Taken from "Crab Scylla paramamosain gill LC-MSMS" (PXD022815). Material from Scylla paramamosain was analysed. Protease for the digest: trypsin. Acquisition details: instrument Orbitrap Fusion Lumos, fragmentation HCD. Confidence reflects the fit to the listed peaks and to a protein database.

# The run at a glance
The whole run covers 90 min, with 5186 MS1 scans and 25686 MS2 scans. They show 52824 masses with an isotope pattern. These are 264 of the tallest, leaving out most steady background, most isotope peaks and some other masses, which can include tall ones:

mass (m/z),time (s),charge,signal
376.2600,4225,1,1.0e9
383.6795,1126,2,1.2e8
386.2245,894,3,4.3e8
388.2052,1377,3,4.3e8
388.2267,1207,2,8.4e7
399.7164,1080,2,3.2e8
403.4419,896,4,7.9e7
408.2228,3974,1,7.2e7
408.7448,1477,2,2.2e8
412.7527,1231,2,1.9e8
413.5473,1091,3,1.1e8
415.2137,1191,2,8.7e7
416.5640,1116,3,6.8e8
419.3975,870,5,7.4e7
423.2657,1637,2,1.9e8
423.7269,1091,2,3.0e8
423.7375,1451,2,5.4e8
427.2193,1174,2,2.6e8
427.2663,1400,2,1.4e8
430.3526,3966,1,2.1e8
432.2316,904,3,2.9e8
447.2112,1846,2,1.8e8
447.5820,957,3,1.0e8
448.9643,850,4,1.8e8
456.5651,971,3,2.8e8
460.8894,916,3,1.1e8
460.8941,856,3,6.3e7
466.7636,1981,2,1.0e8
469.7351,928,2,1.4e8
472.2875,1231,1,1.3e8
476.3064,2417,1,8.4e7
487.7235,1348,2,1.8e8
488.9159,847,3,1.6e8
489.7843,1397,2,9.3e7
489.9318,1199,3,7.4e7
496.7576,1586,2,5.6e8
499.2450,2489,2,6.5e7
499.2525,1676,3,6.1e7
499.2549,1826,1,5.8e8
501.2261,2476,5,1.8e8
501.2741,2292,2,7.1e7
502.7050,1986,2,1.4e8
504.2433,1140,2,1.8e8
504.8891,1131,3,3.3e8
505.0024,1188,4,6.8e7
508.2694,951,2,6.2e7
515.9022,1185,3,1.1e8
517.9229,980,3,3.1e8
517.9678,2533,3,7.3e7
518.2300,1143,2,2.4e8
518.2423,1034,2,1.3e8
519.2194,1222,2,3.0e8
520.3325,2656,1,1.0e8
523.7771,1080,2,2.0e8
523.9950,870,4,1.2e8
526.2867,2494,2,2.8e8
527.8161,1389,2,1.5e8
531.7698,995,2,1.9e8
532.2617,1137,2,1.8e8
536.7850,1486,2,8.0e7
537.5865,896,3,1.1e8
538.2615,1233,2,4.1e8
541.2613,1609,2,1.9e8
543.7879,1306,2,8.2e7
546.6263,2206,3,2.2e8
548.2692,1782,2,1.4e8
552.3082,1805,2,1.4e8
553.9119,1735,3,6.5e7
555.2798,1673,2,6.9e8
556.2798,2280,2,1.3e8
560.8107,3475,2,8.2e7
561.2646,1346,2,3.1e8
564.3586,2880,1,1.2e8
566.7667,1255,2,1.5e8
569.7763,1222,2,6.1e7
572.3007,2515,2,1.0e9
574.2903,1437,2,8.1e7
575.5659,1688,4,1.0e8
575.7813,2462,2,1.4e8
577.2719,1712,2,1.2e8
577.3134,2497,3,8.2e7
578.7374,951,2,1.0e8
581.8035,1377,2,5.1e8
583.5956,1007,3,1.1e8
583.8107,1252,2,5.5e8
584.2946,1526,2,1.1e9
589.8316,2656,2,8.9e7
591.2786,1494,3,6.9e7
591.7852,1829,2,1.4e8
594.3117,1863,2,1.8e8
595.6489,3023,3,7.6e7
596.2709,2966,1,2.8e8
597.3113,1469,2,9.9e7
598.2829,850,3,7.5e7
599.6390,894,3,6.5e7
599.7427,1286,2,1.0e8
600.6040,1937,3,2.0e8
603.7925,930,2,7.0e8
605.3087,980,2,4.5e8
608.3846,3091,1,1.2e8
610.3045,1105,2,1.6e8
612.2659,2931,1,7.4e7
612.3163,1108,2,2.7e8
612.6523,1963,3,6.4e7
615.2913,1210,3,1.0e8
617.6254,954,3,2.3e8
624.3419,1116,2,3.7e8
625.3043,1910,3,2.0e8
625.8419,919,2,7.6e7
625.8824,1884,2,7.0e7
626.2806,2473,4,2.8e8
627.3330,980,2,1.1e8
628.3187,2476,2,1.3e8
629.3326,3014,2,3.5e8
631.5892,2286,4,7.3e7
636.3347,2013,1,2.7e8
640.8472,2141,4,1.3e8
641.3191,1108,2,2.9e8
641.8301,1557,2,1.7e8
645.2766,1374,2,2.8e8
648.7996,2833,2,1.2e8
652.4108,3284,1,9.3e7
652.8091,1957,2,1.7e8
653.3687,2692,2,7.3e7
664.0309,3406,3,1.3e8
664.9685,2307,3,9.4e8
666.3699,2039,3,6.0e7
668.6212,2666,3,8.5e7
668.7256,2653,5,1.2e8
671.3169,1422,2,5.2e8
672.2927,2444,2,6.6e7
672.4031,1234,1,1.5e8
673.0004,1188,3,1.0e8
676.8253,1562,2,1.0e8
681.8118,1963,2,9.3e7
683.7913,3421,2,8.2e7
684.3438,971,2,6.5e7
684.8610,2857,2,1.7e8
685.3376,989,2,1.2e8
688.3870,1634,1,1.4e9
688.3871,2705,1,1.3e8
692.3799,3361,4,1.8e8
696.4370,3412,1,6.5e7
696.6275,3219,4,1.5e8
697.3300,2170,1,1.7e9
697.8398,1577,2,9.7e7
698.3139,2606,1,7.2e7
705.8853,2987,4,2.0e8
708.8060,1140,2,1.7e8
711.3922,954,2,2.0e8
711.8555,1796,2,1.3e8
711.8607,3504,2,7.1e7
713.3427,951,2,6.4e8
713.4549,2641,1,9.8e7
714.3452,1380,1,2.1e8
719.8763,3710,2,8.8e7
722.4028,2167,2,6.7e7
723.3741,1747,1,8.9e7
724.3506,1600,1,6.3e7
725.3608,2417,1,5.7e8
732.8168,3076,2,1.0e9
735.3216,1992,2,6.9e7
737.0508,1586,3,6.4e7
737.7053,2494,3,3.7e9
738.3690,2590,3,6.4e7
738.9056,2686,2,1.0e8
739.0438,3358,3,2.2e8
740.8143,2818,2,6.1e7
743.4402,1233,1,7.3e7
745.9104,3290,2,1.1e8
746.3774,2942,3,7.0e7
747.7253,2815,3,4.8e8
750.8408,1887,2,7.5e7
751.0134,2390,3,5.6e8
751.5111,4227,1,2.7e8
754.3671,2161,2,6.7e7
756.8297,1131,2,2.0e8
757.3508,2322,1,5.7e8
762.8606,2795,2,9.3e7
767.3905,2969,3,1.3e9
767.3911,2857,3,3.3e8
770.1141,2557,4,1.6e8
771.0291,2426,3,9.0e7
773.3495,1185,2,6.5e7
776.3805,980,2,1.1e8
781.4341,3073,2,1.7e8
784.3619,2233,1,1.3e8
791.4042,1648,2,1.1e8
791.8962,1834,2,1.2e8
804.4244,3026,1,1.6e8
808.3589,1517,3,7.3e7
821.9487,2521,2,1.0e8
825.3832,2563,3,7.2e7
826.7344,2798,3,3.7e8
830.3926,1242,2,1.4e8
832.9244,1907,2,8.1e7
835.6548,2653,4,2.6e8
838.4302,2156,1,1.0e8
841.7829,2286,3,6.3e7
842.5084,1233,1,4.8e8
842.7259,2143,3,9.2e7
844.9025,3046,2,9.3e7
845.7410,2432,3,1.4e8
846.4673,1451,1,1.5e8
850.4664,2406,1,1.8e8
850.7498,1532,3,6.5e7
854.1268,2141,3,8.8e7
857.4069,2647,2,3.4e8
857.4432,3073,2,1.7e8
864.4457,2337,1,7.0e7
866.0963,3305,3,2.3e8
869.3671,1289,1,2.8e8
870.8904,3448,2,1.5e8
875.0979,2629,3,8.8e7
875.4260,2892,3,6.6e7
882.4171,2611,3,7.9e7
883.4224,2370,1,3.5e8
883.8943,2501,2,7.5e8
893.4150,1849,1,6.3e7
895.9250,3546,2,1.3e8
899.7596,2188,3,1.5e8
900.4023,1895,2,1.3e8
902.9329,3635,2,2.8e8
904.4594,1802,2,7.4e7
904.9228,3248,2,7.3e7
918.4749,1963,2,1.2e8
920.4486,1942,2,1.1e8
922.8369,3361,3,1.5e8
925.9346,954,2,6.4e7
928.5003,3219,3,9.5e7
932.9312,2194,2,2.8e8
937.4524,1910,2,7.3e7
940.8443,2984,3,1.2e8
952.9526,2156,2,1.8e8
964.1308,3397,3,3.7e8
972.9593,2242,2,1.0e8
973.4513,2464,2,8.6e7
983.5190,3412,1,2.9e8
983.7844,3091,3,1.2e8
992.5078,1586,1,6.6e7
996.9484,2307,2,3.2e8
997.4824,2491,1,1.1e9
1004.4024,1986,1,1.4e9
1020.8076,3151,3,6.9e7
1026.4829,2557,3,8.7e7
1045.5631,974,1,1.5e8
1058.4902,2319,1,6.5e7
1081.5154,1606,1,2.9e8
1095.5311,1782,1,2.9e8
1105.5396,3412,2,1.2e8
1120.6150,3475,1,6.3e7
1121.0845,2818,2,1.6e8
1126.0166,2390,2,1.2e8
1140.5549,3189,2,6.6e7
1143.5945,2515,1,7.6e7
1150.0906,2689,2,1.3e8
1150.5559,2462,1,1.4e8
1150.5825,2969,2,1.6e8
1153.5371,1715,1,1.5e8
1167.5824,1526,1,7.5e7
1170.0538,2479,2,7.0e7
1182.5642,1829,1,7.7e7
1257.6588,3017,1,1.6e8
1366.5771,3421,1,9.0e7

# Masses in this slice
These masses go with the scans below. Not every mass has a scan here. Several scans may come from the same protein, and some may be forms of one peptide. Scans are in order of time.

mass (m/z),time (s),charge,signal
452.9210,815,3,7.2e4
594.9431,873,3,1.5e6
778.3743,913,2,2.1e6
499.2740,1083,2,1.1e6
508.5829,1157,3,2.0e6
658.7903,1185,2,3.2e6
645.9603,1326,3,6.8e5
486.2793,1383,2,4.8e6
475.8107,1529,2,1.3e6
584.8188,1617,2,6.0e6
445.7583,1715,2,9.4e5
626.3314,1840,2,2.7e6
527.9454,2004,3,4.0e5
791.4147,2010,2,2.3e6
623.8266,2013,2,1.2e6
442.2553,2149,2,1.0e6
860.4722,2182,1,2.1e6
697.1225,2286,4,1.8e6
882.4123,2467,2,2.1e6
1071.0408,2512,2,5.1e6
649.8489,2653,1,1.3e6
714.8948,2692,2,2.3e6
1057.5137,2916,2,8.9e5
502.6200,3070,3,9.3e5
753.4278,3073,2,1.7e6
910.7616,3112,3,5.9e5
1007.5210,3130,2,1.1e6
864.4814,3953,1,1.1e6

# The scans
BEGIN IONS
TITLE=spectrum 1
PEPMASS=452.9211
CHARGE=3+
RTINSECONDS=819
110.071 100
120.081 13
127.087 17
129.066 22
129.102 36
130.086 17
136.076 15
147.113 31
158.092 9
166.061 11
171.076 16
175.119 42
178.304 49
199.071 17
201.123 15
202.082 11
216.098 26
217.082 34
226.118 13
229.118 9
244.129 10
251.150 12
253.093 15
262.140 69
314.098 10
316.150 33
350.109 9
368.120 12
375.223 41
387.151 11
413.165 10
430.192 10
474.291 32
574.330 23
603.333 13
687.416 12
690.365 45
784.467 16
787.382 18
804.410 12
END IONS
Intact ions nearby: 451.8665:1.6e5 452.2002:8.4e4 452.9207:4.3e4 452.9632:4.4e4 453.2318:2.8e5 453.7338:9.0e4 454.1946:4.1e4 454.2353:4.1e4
Ranking:
1) LHANHPLLTGQR - 0.90
Fragment matches: 110.071 -> immonium H | 175.119 -> y(1) | 574.330 -> y(5) | 784.467 -> y(7) | 251.150 -> b(2) | 687.416 -> y(6) | 158.092 -> y(1)-NH3

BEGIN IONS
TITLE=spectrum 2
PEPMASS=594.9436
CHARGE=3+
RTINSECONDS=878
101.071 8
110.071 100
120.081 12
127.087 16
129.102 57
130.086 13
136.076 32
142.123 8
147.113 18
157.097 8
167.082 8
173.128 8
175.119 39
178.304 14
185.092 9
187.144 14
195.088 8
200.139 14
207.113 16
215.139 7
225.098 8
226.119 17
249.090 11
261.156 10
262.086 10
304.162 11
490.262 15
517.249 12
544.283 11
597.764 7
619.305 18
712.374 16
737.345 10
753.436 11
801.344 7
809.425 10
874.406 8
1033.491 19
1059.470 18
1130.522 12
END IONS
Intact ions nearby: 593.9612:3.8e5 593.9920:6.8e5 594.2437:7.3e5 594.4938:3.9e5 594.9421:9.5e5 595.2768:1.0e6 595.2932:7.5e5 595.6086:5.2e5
Ranking:
1) LTM(+15.99)NLGAGAHTM(+15.99)EYNK - 0.90
Fragment matches: 110.071 -> immonium H | 129.102 -> y(1)-H2O | 136.076 -> immonium Y | 147.113 -> y(1) | 187.144 -> a(2) | 130.086 -> y(1)-NH3 | 1130.522 -> y(11)-CH4SO | 261.156 -> y(2) | 737.345 -> y(6)-CH4SO | 874.406 -> y(7)-CH4SO | 801.344 -> y(6) | 597.764 -> y(11)^2+ | 215.139 -> b(2)

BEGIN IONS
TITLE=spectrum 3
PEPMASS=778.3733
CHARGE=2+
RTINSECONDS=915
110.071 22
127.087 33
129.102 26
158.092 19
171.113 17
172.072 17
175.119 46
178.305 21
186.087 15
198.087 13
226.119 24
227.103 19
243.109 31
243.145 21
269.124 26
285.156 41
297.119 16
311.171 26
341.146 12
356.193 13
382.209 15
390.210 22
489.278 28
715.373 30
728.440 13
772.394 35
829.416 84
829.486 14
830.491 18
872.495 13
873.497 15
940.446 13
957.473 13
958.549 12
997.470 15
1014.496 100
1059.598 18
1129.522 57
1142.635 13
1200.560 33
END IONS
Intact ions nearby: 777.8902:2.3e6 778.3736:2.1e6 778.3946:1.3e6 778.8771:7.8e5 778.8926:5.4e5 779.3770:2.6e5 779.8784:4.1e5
Ranking:
1) LGNAADGQGGPEVNTR - 0.99
Fragment matches: 1014.496 -> y(10) | 829.416 -> y(8) | 1129.522 -> y(11) | 175.119 -> y(1) | 285.156 -> b(3) | 772.394 -> y(7) | 1200.560 -> y(12) | 243.109 -> internal GNA | 715.373 -> y(6) | 489.278 -> y(4) | 390.210 -> y(3) | 158.092 -> y(1)-NH3 | 227.103 -> internal PE | 171.113 -> b(2) | 172.072 -> internal GN | 186.087 -> internal NA | 997.470 -> y(10)-NH3 | 957.473 -> y(9) | 940.446 -> y(9)-NH3 | 356.193 -> b(4) | 341.146 -> internal GGPE

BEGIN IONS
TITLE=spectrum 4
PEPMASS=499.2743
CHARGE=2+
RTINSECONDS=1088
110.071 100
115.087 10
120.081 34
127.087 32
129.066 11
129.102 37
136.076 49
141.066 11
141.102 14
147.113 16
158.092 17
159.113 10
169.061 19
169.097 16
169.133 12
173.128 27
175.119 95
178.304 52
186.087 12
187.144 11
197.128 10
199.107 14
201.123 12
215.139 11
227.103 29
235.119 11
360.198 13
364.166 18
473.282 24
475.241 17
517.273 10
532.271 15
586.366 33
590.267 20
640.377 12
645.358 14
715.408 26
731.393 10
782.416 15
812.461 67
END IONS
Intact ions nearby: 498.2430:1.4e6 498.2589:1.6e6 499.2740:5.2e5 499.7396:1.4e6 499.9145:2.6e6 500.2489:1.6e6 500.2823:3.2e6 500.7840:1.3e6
Ranking:
1) GQPEILGQR - 0.99
Fragment matches: 175.119 -> y(1) | 812.461 -> y(7) | 586.366 -> y(5) | 715.408 -> y(6) | 473.282 -> y(4) | 169.061 -> b(2)-NH3 | 158.092 -> a(2) | 360.198 -> y(3) | 186.087 -> b(2)

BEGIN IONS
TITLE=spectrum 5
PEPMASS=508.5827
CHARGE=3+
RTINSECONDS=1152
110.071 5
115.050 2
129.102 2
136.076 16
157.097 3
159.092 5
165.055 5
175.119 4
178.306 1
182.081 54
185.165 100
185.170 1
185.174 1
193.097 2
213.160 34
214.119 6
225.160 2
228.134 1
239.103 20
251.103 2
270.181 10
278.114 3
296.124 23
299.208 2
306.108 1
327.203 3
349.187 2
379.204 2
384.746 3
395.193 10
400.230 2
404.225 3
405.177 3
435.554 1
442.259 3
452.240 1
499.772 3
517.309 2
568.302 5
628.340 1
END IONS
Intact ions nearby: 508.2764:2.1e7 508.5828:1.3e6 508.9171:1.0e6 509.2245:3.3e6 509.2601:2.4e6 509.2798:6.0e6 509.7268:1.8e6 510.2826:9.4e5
Ranking:
1) DSWHDDLVRPQR - 0.90
Fragment matches: 159.092 -> immonium W | 568.302 -> y(9)^2+ | 110.071 -> immonium H | 175.119 -> y(1) | 499.772 -> y(8)^2+ | 384.746 -> y(6)^2+ | 442.259 -> y(7)^2+ | 379.204 -> y(9)^3+ | 400.230 -> y(3)

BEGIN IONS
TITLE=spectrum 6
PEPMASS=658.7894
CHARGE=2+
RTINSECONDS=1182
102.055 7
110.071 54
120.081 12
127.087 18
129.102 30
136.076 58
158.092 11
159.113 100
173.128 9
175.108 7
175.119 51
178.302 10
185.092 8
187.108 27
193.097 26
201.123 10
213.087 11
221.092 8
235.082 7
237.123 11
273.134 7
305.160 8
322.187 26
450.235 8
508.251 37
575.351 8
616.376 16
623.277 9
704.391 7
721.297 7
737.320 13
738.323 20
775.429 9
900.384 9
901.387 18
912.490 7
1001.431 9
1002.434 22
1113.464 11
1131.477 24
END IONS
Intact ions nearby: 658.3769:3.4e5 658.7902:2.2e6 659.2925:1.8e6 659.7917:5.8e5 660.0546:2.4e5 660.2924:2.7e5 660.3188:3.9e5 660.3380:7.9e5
Ranking:
1) SVETYNDGEFR - 0.99
Fragment matches: 159.113 -> a(2) | 136.076 -> immonium Y | 175.119 -> y(1) | 508.251 -> y(4) | 187.108 -> b(2) | 322.187 -> y(2) | 737.320 -> y(6) | 120.081 -> immonium F | 158.092 -> y(1)-NH3 | 623.277 -> y(5) | 900.384 -> y(7) | 1001.431 -> y(8) | 305.160 -> y(2)-NH3 | 102.055 -> immonium E

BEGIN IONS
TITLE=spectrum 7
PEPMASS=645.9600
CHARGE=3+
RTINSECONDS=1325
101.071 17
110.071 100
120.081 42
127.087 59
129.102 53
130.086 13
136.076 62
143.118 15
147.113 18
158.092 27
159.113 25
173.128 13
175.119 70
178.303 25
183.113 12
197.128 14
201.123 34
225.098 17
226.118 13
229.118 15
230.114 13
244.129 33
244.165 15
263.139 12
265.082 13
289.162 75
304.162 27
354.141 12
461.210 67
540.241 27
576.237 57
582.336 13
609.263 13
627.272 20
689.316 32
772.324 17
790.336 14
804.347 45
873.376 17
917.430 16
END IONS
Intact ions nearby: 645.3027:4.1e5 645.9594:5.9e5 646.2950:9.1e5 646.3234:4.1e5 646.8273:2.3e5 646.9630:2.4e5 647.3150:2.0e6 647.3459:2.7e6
Ranking:
1) SVSHESYTQIDIDGDGGR - 0.99
Fragment matches: 110.071 -> immonium H | 289.162 -> y(3) | 175.119 -> y(1) | 461.210 -> y(5) | 136.076 -> immonium Y | 576.237 -> y(6) | 804.347 -> y(8) | 201.123 -> internal ID-CO | 689.316 -> y(7) | 540.241 -> b(5) | 158.092 -> y(1)-NH3 | 159.113 -> a(2) | 627.272 -> b(6) | 873.376 -> b(8)-H2O | 225.098 -> internal SH | 101.071 -> immonium Q | 772.324 -> b(7)-H2O | 917.430 -> y(9) | 229.118 -> internal ID | 790.336 -> b(7) | 609.263 -> b(6)-H2O | 230.114 -> internal TQ | 354.141 -> internal SHE

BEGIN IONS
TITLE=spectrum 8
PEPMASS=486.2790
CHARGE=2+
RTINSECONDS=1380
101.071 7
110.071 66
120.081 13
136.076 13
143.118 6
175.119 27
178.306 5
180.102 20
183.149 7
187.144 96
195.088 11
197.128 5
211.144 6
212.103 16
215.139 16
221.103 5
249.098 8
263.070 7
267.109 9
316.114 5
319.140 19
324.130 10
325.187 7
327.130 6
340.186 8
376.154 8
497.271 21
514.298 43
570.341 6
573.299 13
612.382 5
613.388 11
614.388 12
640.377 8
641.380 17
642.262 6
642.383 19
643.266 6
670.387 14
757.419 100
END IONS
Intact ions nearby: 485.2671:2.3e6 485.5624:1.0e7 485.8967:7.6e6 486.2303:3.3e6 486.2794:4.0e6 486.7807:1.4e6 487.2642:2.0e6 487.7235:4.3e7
Ranking:
1) TLSGVPLER - 0.99
Fragment matches: 757.419 -> y(7) | 187.144 -> a(2) | 514.298 -> y(4) | 175.119 -> y(1) | 497.271 -> y(4)-NH3 | 215.139 -> b(2) | 670.387 -> y(6) | 340.186 -> internal PLE | 183.149 -> internal PL-CO | 211.144 -> internal PL | 197.128 -> b(2)-H2O

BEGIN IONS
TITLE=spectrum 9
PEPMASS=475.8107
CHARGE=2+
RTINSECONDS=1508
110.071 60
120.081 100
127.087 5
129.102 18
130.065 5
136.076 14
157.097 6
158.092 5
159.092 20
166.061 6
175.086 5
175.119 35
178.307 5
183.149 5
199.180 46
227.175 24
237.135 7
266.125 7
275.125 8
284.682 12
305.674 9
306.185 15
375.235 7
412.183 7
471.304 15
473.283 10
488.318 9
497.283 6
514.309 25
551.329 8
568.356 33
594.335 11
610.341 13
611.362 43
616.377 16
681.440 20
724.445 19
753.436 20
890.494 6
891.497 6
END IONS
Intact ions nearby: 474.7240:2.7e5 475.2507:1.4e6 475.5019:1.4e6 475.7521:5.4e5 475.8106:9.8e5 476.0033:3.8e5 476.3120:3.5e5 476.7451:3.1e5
Ranking:
1) IILPPK(+43.01)AR - 0.90
Fragment matches: 199.180 -> a(2) | 611.362 -> y(5) | 175.119 -> y(1) | 514.309 -> y(4) | 227.175 -> b(2) | 724.445 -> y(6) | 306.185 -> y(5)^2+ | 594.335 -> y(5)-NH3 | 497.283 -> y(4)-NH3 | 158.092 -> y(1)-NH3

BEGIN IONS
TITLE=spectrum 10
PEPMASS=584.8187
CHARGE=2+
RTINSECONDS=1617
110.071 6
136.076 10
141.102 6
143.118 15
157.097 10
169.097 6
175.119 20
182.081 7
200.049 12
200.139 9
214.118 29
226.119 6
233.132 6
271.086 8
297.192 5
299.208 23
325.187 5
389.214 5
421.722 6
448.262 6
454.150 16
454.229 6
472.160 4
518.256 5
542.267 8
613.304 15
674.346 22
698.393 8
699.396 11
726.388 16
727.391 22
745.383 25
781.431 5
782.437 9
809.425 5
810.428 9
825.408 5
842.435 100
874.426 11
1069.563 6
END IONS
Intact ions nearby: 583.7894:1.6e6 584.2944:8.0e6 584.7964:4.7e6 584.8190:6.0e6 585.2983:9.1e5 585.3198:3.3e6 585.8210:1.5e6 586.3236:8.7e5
Ranking:
1) VGGIPAGVEVDR - 0.99
Fragment matches: 842.435 -> y(8) | 214.118 -> b(3) | 745.383 -> y(7) | 674.346 -> y(6) | 175.119 -> y(1) | 157.097 -> b(2) | 169.097 -> internal PA | 421.722 -> y(8)^2+ | 141.102 -> internal PA-CO | 454.229 -> internal PAGVE | 226.119 -> internal PAG | 1069.563 -> y(11) | 389.214 -> y(3) | 518.256 -> y(4) | 825.408 -> y(8)-NH3 | 325.187 -> internal GGIP

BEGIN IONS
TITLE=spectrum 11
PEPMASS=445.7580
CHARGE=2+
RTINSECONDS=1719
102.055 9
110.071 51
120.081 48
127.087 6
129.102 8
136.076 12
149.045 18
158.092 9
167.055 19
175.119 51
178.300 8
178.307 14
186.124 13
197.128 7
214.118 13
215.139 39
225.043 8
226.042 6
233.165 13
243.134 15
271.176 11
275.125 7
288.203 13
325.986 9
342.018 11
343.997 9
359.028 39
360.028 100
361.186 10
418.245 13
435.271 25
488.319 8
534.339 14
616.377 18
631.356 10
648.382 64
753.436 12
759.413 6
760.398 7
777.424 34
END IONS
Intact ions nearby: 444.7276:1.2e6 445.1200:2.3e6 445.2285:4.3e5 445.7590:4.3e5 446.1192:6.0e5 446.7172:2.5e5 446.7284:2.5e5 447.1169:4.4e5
Ranking:
1) LENVFIR - 0.99
Fragment matches: 648.382 -> y(5) | 175.119 -> y(1) | 120.081 -> immonium F | 215.139 -> a(2) | 777.424 -> y(6) | 435.271 -> y(3) | 243.134 -> b(2) | 534.339 -> y(4) | 186.124 -> internal NV-CO | 288.203 -> y(2) | 214.118 -> internal NV | 418.245 -> y(3)-NH3 | 271.176 -> y(2)-NH3 | 631.356 -> y(5)-NH3 | 361.186 -> internal NVF | 158.092 -> y(1)-NH3 | 102.055 -> immonium E | 760.398 -> y(6)-NH3 | 759.413 -> y(6)-H2O

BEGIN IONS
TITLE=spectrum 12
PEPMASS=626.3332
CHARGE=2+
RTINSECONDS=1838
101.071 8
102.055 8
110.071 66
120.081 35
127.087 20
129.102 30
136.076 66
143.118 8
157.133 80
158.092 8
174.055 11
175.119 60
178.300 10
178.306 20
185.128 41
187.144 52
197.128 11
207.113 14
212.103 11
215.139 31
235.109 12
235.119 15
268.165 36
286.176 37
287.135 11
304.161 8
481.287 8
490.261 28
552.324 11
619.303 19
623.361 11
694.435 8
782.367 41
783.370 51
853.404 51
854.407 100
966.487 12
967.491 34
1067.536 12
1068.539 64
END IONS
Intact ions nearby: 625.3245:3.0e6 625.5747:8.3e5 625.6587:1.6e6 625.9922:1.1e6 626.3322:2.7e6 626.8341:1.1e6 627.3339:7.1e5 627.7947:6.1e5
Ranking:
1) AITLAYESVER - 0.99
Fragment matches: 157.133 -> a(2) | 136.076 -> immonium Y | 175.119 -> y(1) | 187.144 -> internal IT-CO | 853.404 -> y(7) | 185.128 -> b(2) | 782.367 -> y(6) | 286.176 -> b(3) | 268.165 -> b(3)-H2O | 215.139 -> internal IT | 490.261 -> y(4) | 619.303 -> y(5) | 207.113 -> internal AY-CO | 1067.536 -> y(9) | 966.487 -> y(8) | 235.109 -> internal AY | 287.135 -> y(2)-NH3 | 197.128 -> internal IT-H2O | 102.055 -> immonium E | 158.092 -> y(1)-NH3 | 304.161 -> y(2)

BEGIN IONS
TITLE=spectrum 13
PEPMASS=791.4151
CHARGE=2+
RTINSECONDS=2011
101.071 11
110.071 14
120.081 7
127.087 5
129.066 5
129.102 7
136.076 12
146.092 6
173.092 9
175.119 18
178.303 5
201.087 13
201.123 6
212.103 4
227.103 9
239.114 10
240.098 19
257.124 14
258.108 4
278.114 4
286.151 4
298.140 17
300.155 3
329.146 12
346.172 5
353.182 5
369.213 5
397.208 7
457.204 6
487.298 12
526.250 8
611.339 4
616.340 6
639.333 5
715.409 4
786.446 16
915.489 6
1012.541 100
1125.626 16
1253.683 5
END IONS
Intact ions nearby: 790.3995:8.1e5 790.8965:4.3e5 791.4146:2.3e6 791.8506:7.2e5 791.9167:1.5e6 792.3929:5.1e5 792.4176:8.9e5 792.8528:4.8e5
Ranking:
1) AEQQLPEAVELAQR - 0.99
Fragment matches: 1012.541 -> y(9) | 240.098 -> internal EQ-H2O | 175.119 -> y(1) | 298.140 -> internal PEA | 786.446 -> y(7) | 1125.626 -> y(10) | 257.124 -> internal QQ | 201.087 -> b(2) | 487.298 -> y(4) | 329.146 -> b(3) | 101.071 -> immonium Q | 227.103 -> internal PE | 173.092 -> a(2) | 526.250 -> internal PEAVE | 397.208 -> internal PEAV | 616.340 -> y(5) | 915.489 -> y(8) | 457.204 -> b(4) | 639.333 -> internal PEAVEL | 1253.683 -> y(11) | 715.409 -> y(6) | 258.108 -> internal EQ | 286.151 -> y(2)-NH3 | 300.155 -> internal EAV

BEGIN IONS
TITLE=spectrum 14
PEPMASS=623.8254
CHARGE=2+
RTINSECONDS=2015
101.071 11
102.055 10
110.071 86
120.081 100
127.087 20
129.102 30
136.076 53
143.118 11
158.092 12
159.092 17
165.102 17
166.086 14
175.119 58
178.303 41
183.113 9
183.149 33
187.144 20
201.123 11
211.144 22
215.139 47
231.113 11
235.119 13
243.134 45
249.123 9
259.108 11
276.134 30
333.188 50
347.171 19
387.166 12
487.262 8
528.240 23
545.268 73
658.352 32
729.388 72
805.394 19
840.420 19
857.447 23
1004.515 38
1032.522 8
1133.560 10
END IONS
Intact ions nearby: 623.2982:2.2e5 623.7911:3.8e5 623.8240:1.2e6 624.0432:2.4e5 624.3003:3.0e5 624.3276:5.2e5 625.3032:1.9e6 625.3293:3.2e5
Ranking:
1) IEFQALPDSAR - 0.99
Fragment matches: 120.081 -> immonium F | 545.268 -> y(5) | 729.388 -> y(7) | 175.119 -> y(1) | 333.188 -> y(3) | 215.139 -> a(2) | 243.134 -> b(2) | 1004.515 -> y(9) | 183.149 -> internal LP-CO | 658.352 -> y(6) | 276.134 -> internal FQ | 528.240 -> y(5)-NH3 | 857.447 -> y(8) | 211.144 -> internal LP | 347.171 -> internal FQA | 840.420 -> y(8)-NH3 | 158.092 -> y(1)-NH3 | 101.071 -> immonium Q | 102.055 -> immonium E | 1133.560 -> y(10)

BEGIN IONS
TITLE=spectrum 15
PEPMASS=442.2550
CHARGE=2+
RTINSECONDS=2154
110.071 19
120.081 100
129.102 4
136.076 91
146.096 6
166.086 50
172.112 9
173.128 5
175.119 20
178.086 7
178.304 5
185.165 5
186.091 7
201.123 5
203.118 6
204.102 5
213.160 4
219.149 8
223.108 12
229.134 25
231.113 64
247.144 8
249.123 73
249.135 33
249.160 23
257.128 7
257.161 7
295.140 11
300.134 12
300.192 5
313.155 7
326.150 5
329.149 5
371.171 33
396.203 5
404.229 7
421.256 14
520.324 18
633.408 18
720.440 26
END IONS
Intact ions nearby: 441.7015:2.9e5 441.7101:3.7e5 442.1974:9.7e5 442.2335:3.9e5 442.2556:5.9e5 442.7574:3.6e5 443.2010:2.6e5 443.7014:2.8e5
Ranking:
1) YSLVFVR - 0.98
Fragment matches: 120.081 -> immonium F | 136.076 -> immonium Y | 720.440 -> y(6) | 175.119 -> y(1) | 520.324 -> y(4) | 633.408 -> y(5) | 421.256 -> y(3) | 223.108 -> a(2) | 219.149 -> internal VF-CO | 247.144 -> internal VF | 404.229 -> y(3)-NH3 | 257.161 -> y(2)-NH3 | 201.123 -> internal SL | 185.165 -> internal LV-CO | 300.192 -> internal SLV | 173.128 -> internal SL-CO | 213.160 -> internal LV

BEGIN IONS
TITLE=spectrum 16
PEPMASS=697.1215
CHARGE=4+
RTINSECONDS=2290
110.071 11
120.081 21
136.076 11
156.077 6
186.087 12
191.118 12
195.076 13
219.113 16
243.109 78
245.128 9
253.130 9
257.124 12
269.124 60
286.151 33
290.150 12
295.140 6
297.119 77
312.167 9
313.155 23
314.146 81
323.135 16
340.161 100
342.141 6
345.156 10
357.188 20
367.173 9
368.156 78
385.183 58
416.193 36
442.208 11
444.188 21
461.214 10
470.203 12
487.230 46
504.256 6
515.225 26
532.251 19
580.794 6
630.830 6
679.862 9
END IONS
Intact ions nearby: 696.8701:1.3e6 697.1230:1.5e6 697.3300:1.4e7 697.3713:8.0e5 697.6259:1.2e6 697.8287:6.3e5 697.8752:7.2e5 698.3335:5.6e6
Ranking: unassigned

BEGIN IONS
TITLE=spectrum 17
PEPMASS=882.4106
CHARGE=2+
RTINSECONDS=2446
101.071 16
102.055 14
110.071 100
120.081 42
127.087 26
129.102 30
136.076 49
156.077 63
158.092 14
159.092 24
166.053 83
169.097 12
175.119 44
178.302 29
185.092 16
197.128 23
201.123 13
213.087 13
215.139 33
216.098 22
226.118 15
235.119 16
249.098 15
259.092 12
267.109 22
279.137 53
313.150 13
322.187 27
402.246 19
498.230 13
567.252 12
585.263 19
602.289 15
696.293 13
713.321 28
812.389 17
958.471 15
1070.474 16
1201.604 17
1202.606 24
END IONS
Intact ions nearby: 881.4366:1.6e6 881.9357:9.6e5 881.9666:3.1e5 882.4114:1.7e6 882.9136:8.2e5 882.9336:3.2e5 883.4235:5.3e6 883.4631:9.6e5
Ranking:
1) SPAGSNAQVEELSSQLM(+15.99) - 0.99
Fragment matches: 166.053 -> y(1) | 279.137 -> y(2) | 215.139 -> y(2)-CH4SO | 713.321 -> b(8) | 216.098 -> internal AGS | 585.263 -> b(7) | 812.389 -> b(9) | 101.071 -> immonium Q | 1070.474 -> b(11) | 185.092 -> b(2) | 226.118 -> internal PAG | 102.055 -> immonium E | 313.150 -> b(4) | 498.230 -> internal PAGSNA | 696.293 -> b(8)-NH3 | 567.252 -> b(7)-H2O

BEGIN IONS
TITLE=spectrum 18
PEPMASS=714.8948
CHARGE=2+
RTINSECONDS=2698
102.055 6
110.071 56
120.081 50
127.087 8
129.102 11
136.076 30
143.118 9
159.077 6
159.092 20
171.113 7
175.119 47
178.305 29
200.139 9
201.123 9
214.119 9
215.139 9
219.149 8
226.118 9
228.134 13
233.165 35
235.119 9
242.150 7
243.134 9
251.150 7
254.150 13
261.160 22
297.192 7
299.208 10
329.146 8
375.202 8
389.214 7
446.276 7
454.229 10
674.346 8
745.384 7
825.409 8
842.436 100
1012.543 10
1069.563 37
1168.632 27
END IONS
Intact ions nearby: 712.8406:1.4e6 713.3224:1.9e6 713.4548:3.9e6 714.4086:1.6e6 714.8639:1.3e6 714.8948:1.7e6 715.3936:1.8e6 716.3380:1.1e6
Against scan 10, the neutral mass is about 260.15 Da heavier. Shared peaks include that scan's y(1), y(3), y(6), y(7), y(8) and y(11).
Ranking:
1) IFVGGIPAGVEVDR - 0.99
Fragment matches: 842.436 -> y(8) | 120.081 -> immonium F | 175.119 -> y(1) | 1069.563 -> y(11) | 233.165 -> a(2) | 1168.632 -> y(12) | 261.160 -> b(2) | 228.134 -> internal GGI | 1012.543 -> y(10) | 454.229 -> internal PAGVE | 214.119 -> internal VGG | 143.118 -> internal GI-CO | 226.118 -> internal PAG | 674.346 -> y(6) | 825.409 -> y(8)-NH3 | 745.384 -> y(7) | 171.113 -> internal GI | 389.214 -> y(3) | 102.055 -> immonium E

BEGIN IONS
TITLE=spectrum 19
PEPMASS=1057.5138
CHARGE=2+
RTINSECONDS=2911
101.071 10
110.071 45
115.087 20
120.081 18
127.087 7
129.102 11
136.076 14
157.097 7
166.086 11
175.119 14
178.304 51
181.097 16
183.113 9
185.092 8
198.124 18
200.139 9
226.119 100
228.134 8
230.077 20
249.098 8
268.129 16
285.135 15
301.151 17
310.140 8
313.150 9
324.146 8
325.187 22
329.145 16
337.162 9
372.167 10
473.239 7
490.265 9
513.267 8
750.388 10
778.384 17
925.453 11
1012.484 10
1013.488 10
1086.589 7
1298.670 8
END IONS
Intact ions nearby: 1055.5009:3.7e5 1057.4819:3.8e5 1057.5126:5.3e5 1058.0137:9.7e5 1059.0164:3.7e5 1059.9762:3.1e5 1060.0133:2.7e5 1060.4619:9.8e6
Ranking:
1) GGDVIAQHFSPTEPTSPQVF - 0.90
Fragment matches: 110.071 -> immonium H | 325.187 -> internal PQV | 230.077 -> b(3) | 120.081 -> immonium F | 301.151 -> a(4) | 778.384 -> b(8) | 329.145 -> b(4) | 166.086 -> y(1) | 925.453 -> b(9) | 1013.488 -> b(10) 13C | 1012.484 -> b(10) | 101.071 -> immonium Q | 372.167 -> internal HFS | 750.388 -> a(8) | 490.265 -> y(4) | 313.150 -> internal SPQ | 337.162 -> internal AQH | 513.267 -> b(6) | 473.239 -> y(4)-NH3

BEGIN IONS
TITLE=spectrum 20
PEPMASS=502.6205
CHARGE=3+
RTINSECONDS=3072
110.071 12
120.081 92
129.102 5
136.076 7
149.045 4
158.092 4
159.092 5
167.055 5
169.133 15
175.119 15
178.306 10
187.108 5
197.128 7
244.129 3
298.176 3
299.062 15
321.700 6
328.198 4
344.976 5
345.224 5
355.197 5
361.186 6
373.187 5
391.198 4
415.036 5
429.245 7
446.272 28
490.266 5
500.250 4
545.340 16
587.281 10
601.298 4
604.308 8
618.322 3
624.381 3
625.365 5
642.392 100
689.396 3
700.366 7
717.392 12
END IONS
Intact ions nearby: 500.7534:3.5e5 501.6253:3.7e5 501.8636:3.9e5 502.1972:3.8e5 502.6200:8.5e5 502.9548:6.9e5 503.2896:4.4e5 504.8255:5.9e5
Ranking:
1) DKFVNLFPVTGLR - 0.99
Fragment matches: 642.392 -> y(6) | 120.081 -> immonium F | 446.272 -> y(4) | 545.340 -> y(5) | 175.119 -> y(1) | 169.133 -> internal PV-CO | 717.392 -> b(6) | 587.281 -> b(5)-NH3 | 604.308 -> b(5) | 700.366 -> b(6)-NH3 | 429.245 -> y(4)-NH3 | 197.128 -> internal PV | 321.700 -> y(6)^2+ | 361.186 -> internal FVN | 625.365 -> y(6)-NH3 | 345.224 -> y(3) | 490.266 -> b(4) | 373.187 -> b(3)-H2O | 355.197 -> internal PVTG | 391.198 -> b(3) | 158.092 -> y(1)-NH3 | 328.198 -> y(3)-NH3 | 244.129 -> b(2) | 689.396 -> a(6) | 298.176 -> internal PVT | 624.381 -> y(6)-H2O

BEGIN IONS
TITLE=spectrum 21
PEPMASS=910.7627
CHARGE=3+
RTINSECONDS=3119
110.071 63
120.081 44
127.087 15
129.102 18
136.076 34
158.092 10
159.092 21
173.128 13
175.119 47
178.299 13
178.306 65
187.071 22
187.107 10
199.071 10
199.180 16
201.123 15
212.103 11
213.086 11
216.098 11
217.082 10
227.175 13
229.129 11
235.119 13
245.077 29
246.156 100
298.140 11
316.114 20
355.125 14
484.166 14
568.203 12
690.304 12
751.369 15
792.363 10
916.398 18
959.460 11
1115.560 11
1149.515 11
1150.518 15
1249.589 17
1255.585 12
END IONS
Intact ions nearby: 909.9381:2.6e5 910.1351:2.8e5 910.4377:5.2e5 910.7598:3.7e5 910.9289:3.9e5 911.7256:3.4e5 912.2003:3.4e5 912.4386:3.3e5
Ranking:
1) EGADEAIQSITDVESRLPEAEEDAR - 0.60
Fragment matches: 246.156 -> y(2) | 175.119 -> y(1) | 187.071 -> b(2) | 316.114 -> internal ADE | 916.398 -> y(8) | 355.125 -> b(4)-H2O | 484.166 -> b(5)-H2O | 1255.585 -> y(11)-NH3 | 690.304 -> y(6) | 229.129 -> y(2)-NH3 | 298.140 -> internal PEA | 158.092 -> y(1)-NH3

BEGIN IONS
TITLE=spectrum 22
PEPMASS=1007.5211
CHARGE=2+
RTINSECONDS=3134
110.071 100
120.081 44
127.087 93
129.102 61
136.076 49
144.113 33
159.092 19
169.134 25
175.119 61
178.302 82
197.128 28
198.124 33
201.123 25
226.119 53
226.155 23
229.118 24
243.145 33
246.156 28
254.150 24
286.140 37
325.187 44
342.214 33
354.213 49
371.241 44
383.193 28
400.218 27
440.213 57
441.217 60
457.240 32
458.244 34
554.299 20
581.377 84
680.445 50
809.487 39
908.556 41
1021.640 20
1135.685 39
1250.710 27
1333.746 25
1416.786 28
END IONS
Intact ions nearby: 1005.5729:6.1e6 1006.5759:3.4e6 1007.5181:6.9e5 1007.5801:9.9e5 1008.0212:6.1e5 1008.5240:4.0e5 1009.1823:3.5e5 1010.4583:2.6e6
Ranking:
1) LAEGVM(+15.99)M(+15.99)DNLVEVPIPVR - 0.99
Fragment matches: 581.377 -> y(5) | 175.119 -> y(1) | 680.445 -> y(6) | 354.213 -> y(3)-NH3 | 371.241 -> y(3) | 908.556 -> y(8) | 1135.685 -> y(10) | 809.487 -> y(7) | 286.140 -> internal EGV | 1250.710 -> y(11) | 1333.746 -> y(12)-CH4SO | 1021.640 -> y(9)

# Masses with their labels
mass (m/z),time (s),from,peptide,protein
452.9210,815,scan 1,LHANHPLLTGQR,H(+)-transporting two-sector ATPase (A0AAW0TBR7)
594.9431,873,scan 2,LTM(+15.99)NLGAGAHTM(+15.99)EYNK,Laminin subunit alpha (A0AAW0TGI6)
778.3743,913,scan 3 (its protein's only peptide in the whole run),LGNAADGQGGPEVNTR,WAP domain-containing protein (A0AAW0THI6) (rests on one peptide)
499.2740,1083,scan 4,GQPEILGQR,Laminin subunit alpha (A0AAW0TGI6)
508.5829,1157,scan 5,DSWHDDLVRPQR,Laminin subunit alpha (A0AAW0TGI6)
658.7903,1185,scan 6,SVETYNDGEFR,Laminin subunit alpha (A0AAW0TGI6)
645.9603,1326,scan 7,SVSHESYTQIDIDGDGGR,Anion exchange protein (A0AAW0T0P0)
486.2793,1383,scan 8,TLSGVPLER,Laminin subunit alpha (A0AAW0TGI6)
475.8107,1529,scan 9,IILPPK(+43.01)AR,H(+)-transporting two-sector ATPase (A0AAW0TBR7)
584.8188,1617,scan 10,VGGIPAGVEVDR,Laminin subunit alpha (A0AAW0TGI6)
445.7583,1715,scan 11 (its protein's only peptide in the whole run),LENVFIR,Small nuclear ribonucleoprotein Sm D3 (A0AAW0UZ48) (rests on one peptide)
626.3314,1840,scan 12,AITLAYESVER,Laminin subunit alpha (A0AAW0TGI6)
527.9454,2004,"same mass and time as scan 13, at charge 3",AEQQLPEAVELAQR,Laminin subunit alpha (A0AAW0TGI6)
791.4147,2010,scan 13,AEQQLPEAVELAQR,Laminin subunit alpha (A0AAW0TGI6)
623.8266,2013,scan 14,IEFQALPDSAR,Laminin subunit alpha (A0AAW0TGI6)
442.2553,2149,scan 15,YSLVFVR,Laminin subunit alpha (A0AAW0TGI6)
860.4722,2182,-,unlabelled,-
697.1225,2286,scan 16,unlabelled,-
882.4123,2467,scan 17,SPAGSNAQVEELSSQLM(+15.99),Microtubule-associated protein RP/EB family member 1 (A0AAW0V705)
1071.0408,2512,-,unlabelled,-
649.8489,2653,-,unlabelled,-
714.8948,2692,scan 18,IFVGGIPAGVEVDR,Laminin subunit alpha (A0AAW0TGI6)
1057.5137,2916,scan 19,GGDVIAQHFSPTEPTSPQVF,Laminin subunit alpha (A0AAW0TGI6)
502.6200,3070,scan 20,DKFVNLFPVTGLR,Laminin subunit alpha (A0AAW0TGI6)
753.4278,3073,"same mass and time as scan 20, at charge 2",DKFVNLFPVTGLR,Laminin subunit alpha (A0AAW0TGI6)
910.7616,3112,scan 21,EGADEAIQSITDVESRLPEAEEDAR (uncertain),"Laminin subunit alpha (A0AAW0TGI6), if the peptide is right"
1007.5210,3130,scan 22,LAEGVM(+15.99)M(+15.99)DNLVEVPIPVR,Anion exchange protein (A0AAW0T0P0)
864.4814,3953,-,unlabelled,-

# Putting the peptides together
- Scans 1 and 9: 2 peptides of H(+)-transporting two-sector ATPase (O3P69_014476, A0AAW0TBR7). These scans cover residues 154-161 and 209-220 of its 605 residues.
- Scans 2, 4, 5, 6, 8, 10, 12, 13, 14, 15, 18, 19 and 20: 13 peptides of Laminin subunit alpha (O3P69_010835, A0AAW0TGI6). These scans cover residues 1152-1163, 1671-1677, 1693-1712, 1725-1733, 1916-1924, 2627-2651, 2762-2777, 2831-2844, 2887-2899, 2968-2978 and 3349-3359 of its 3695 residues. Scan 21 may belong here too.
- Scans 7 and 22: 2 peptides of Anion exchange protein (O3P69_008263, A0AAW0T0P0). These scans cover residues 715-732 and 773-790 of its 1548 residues.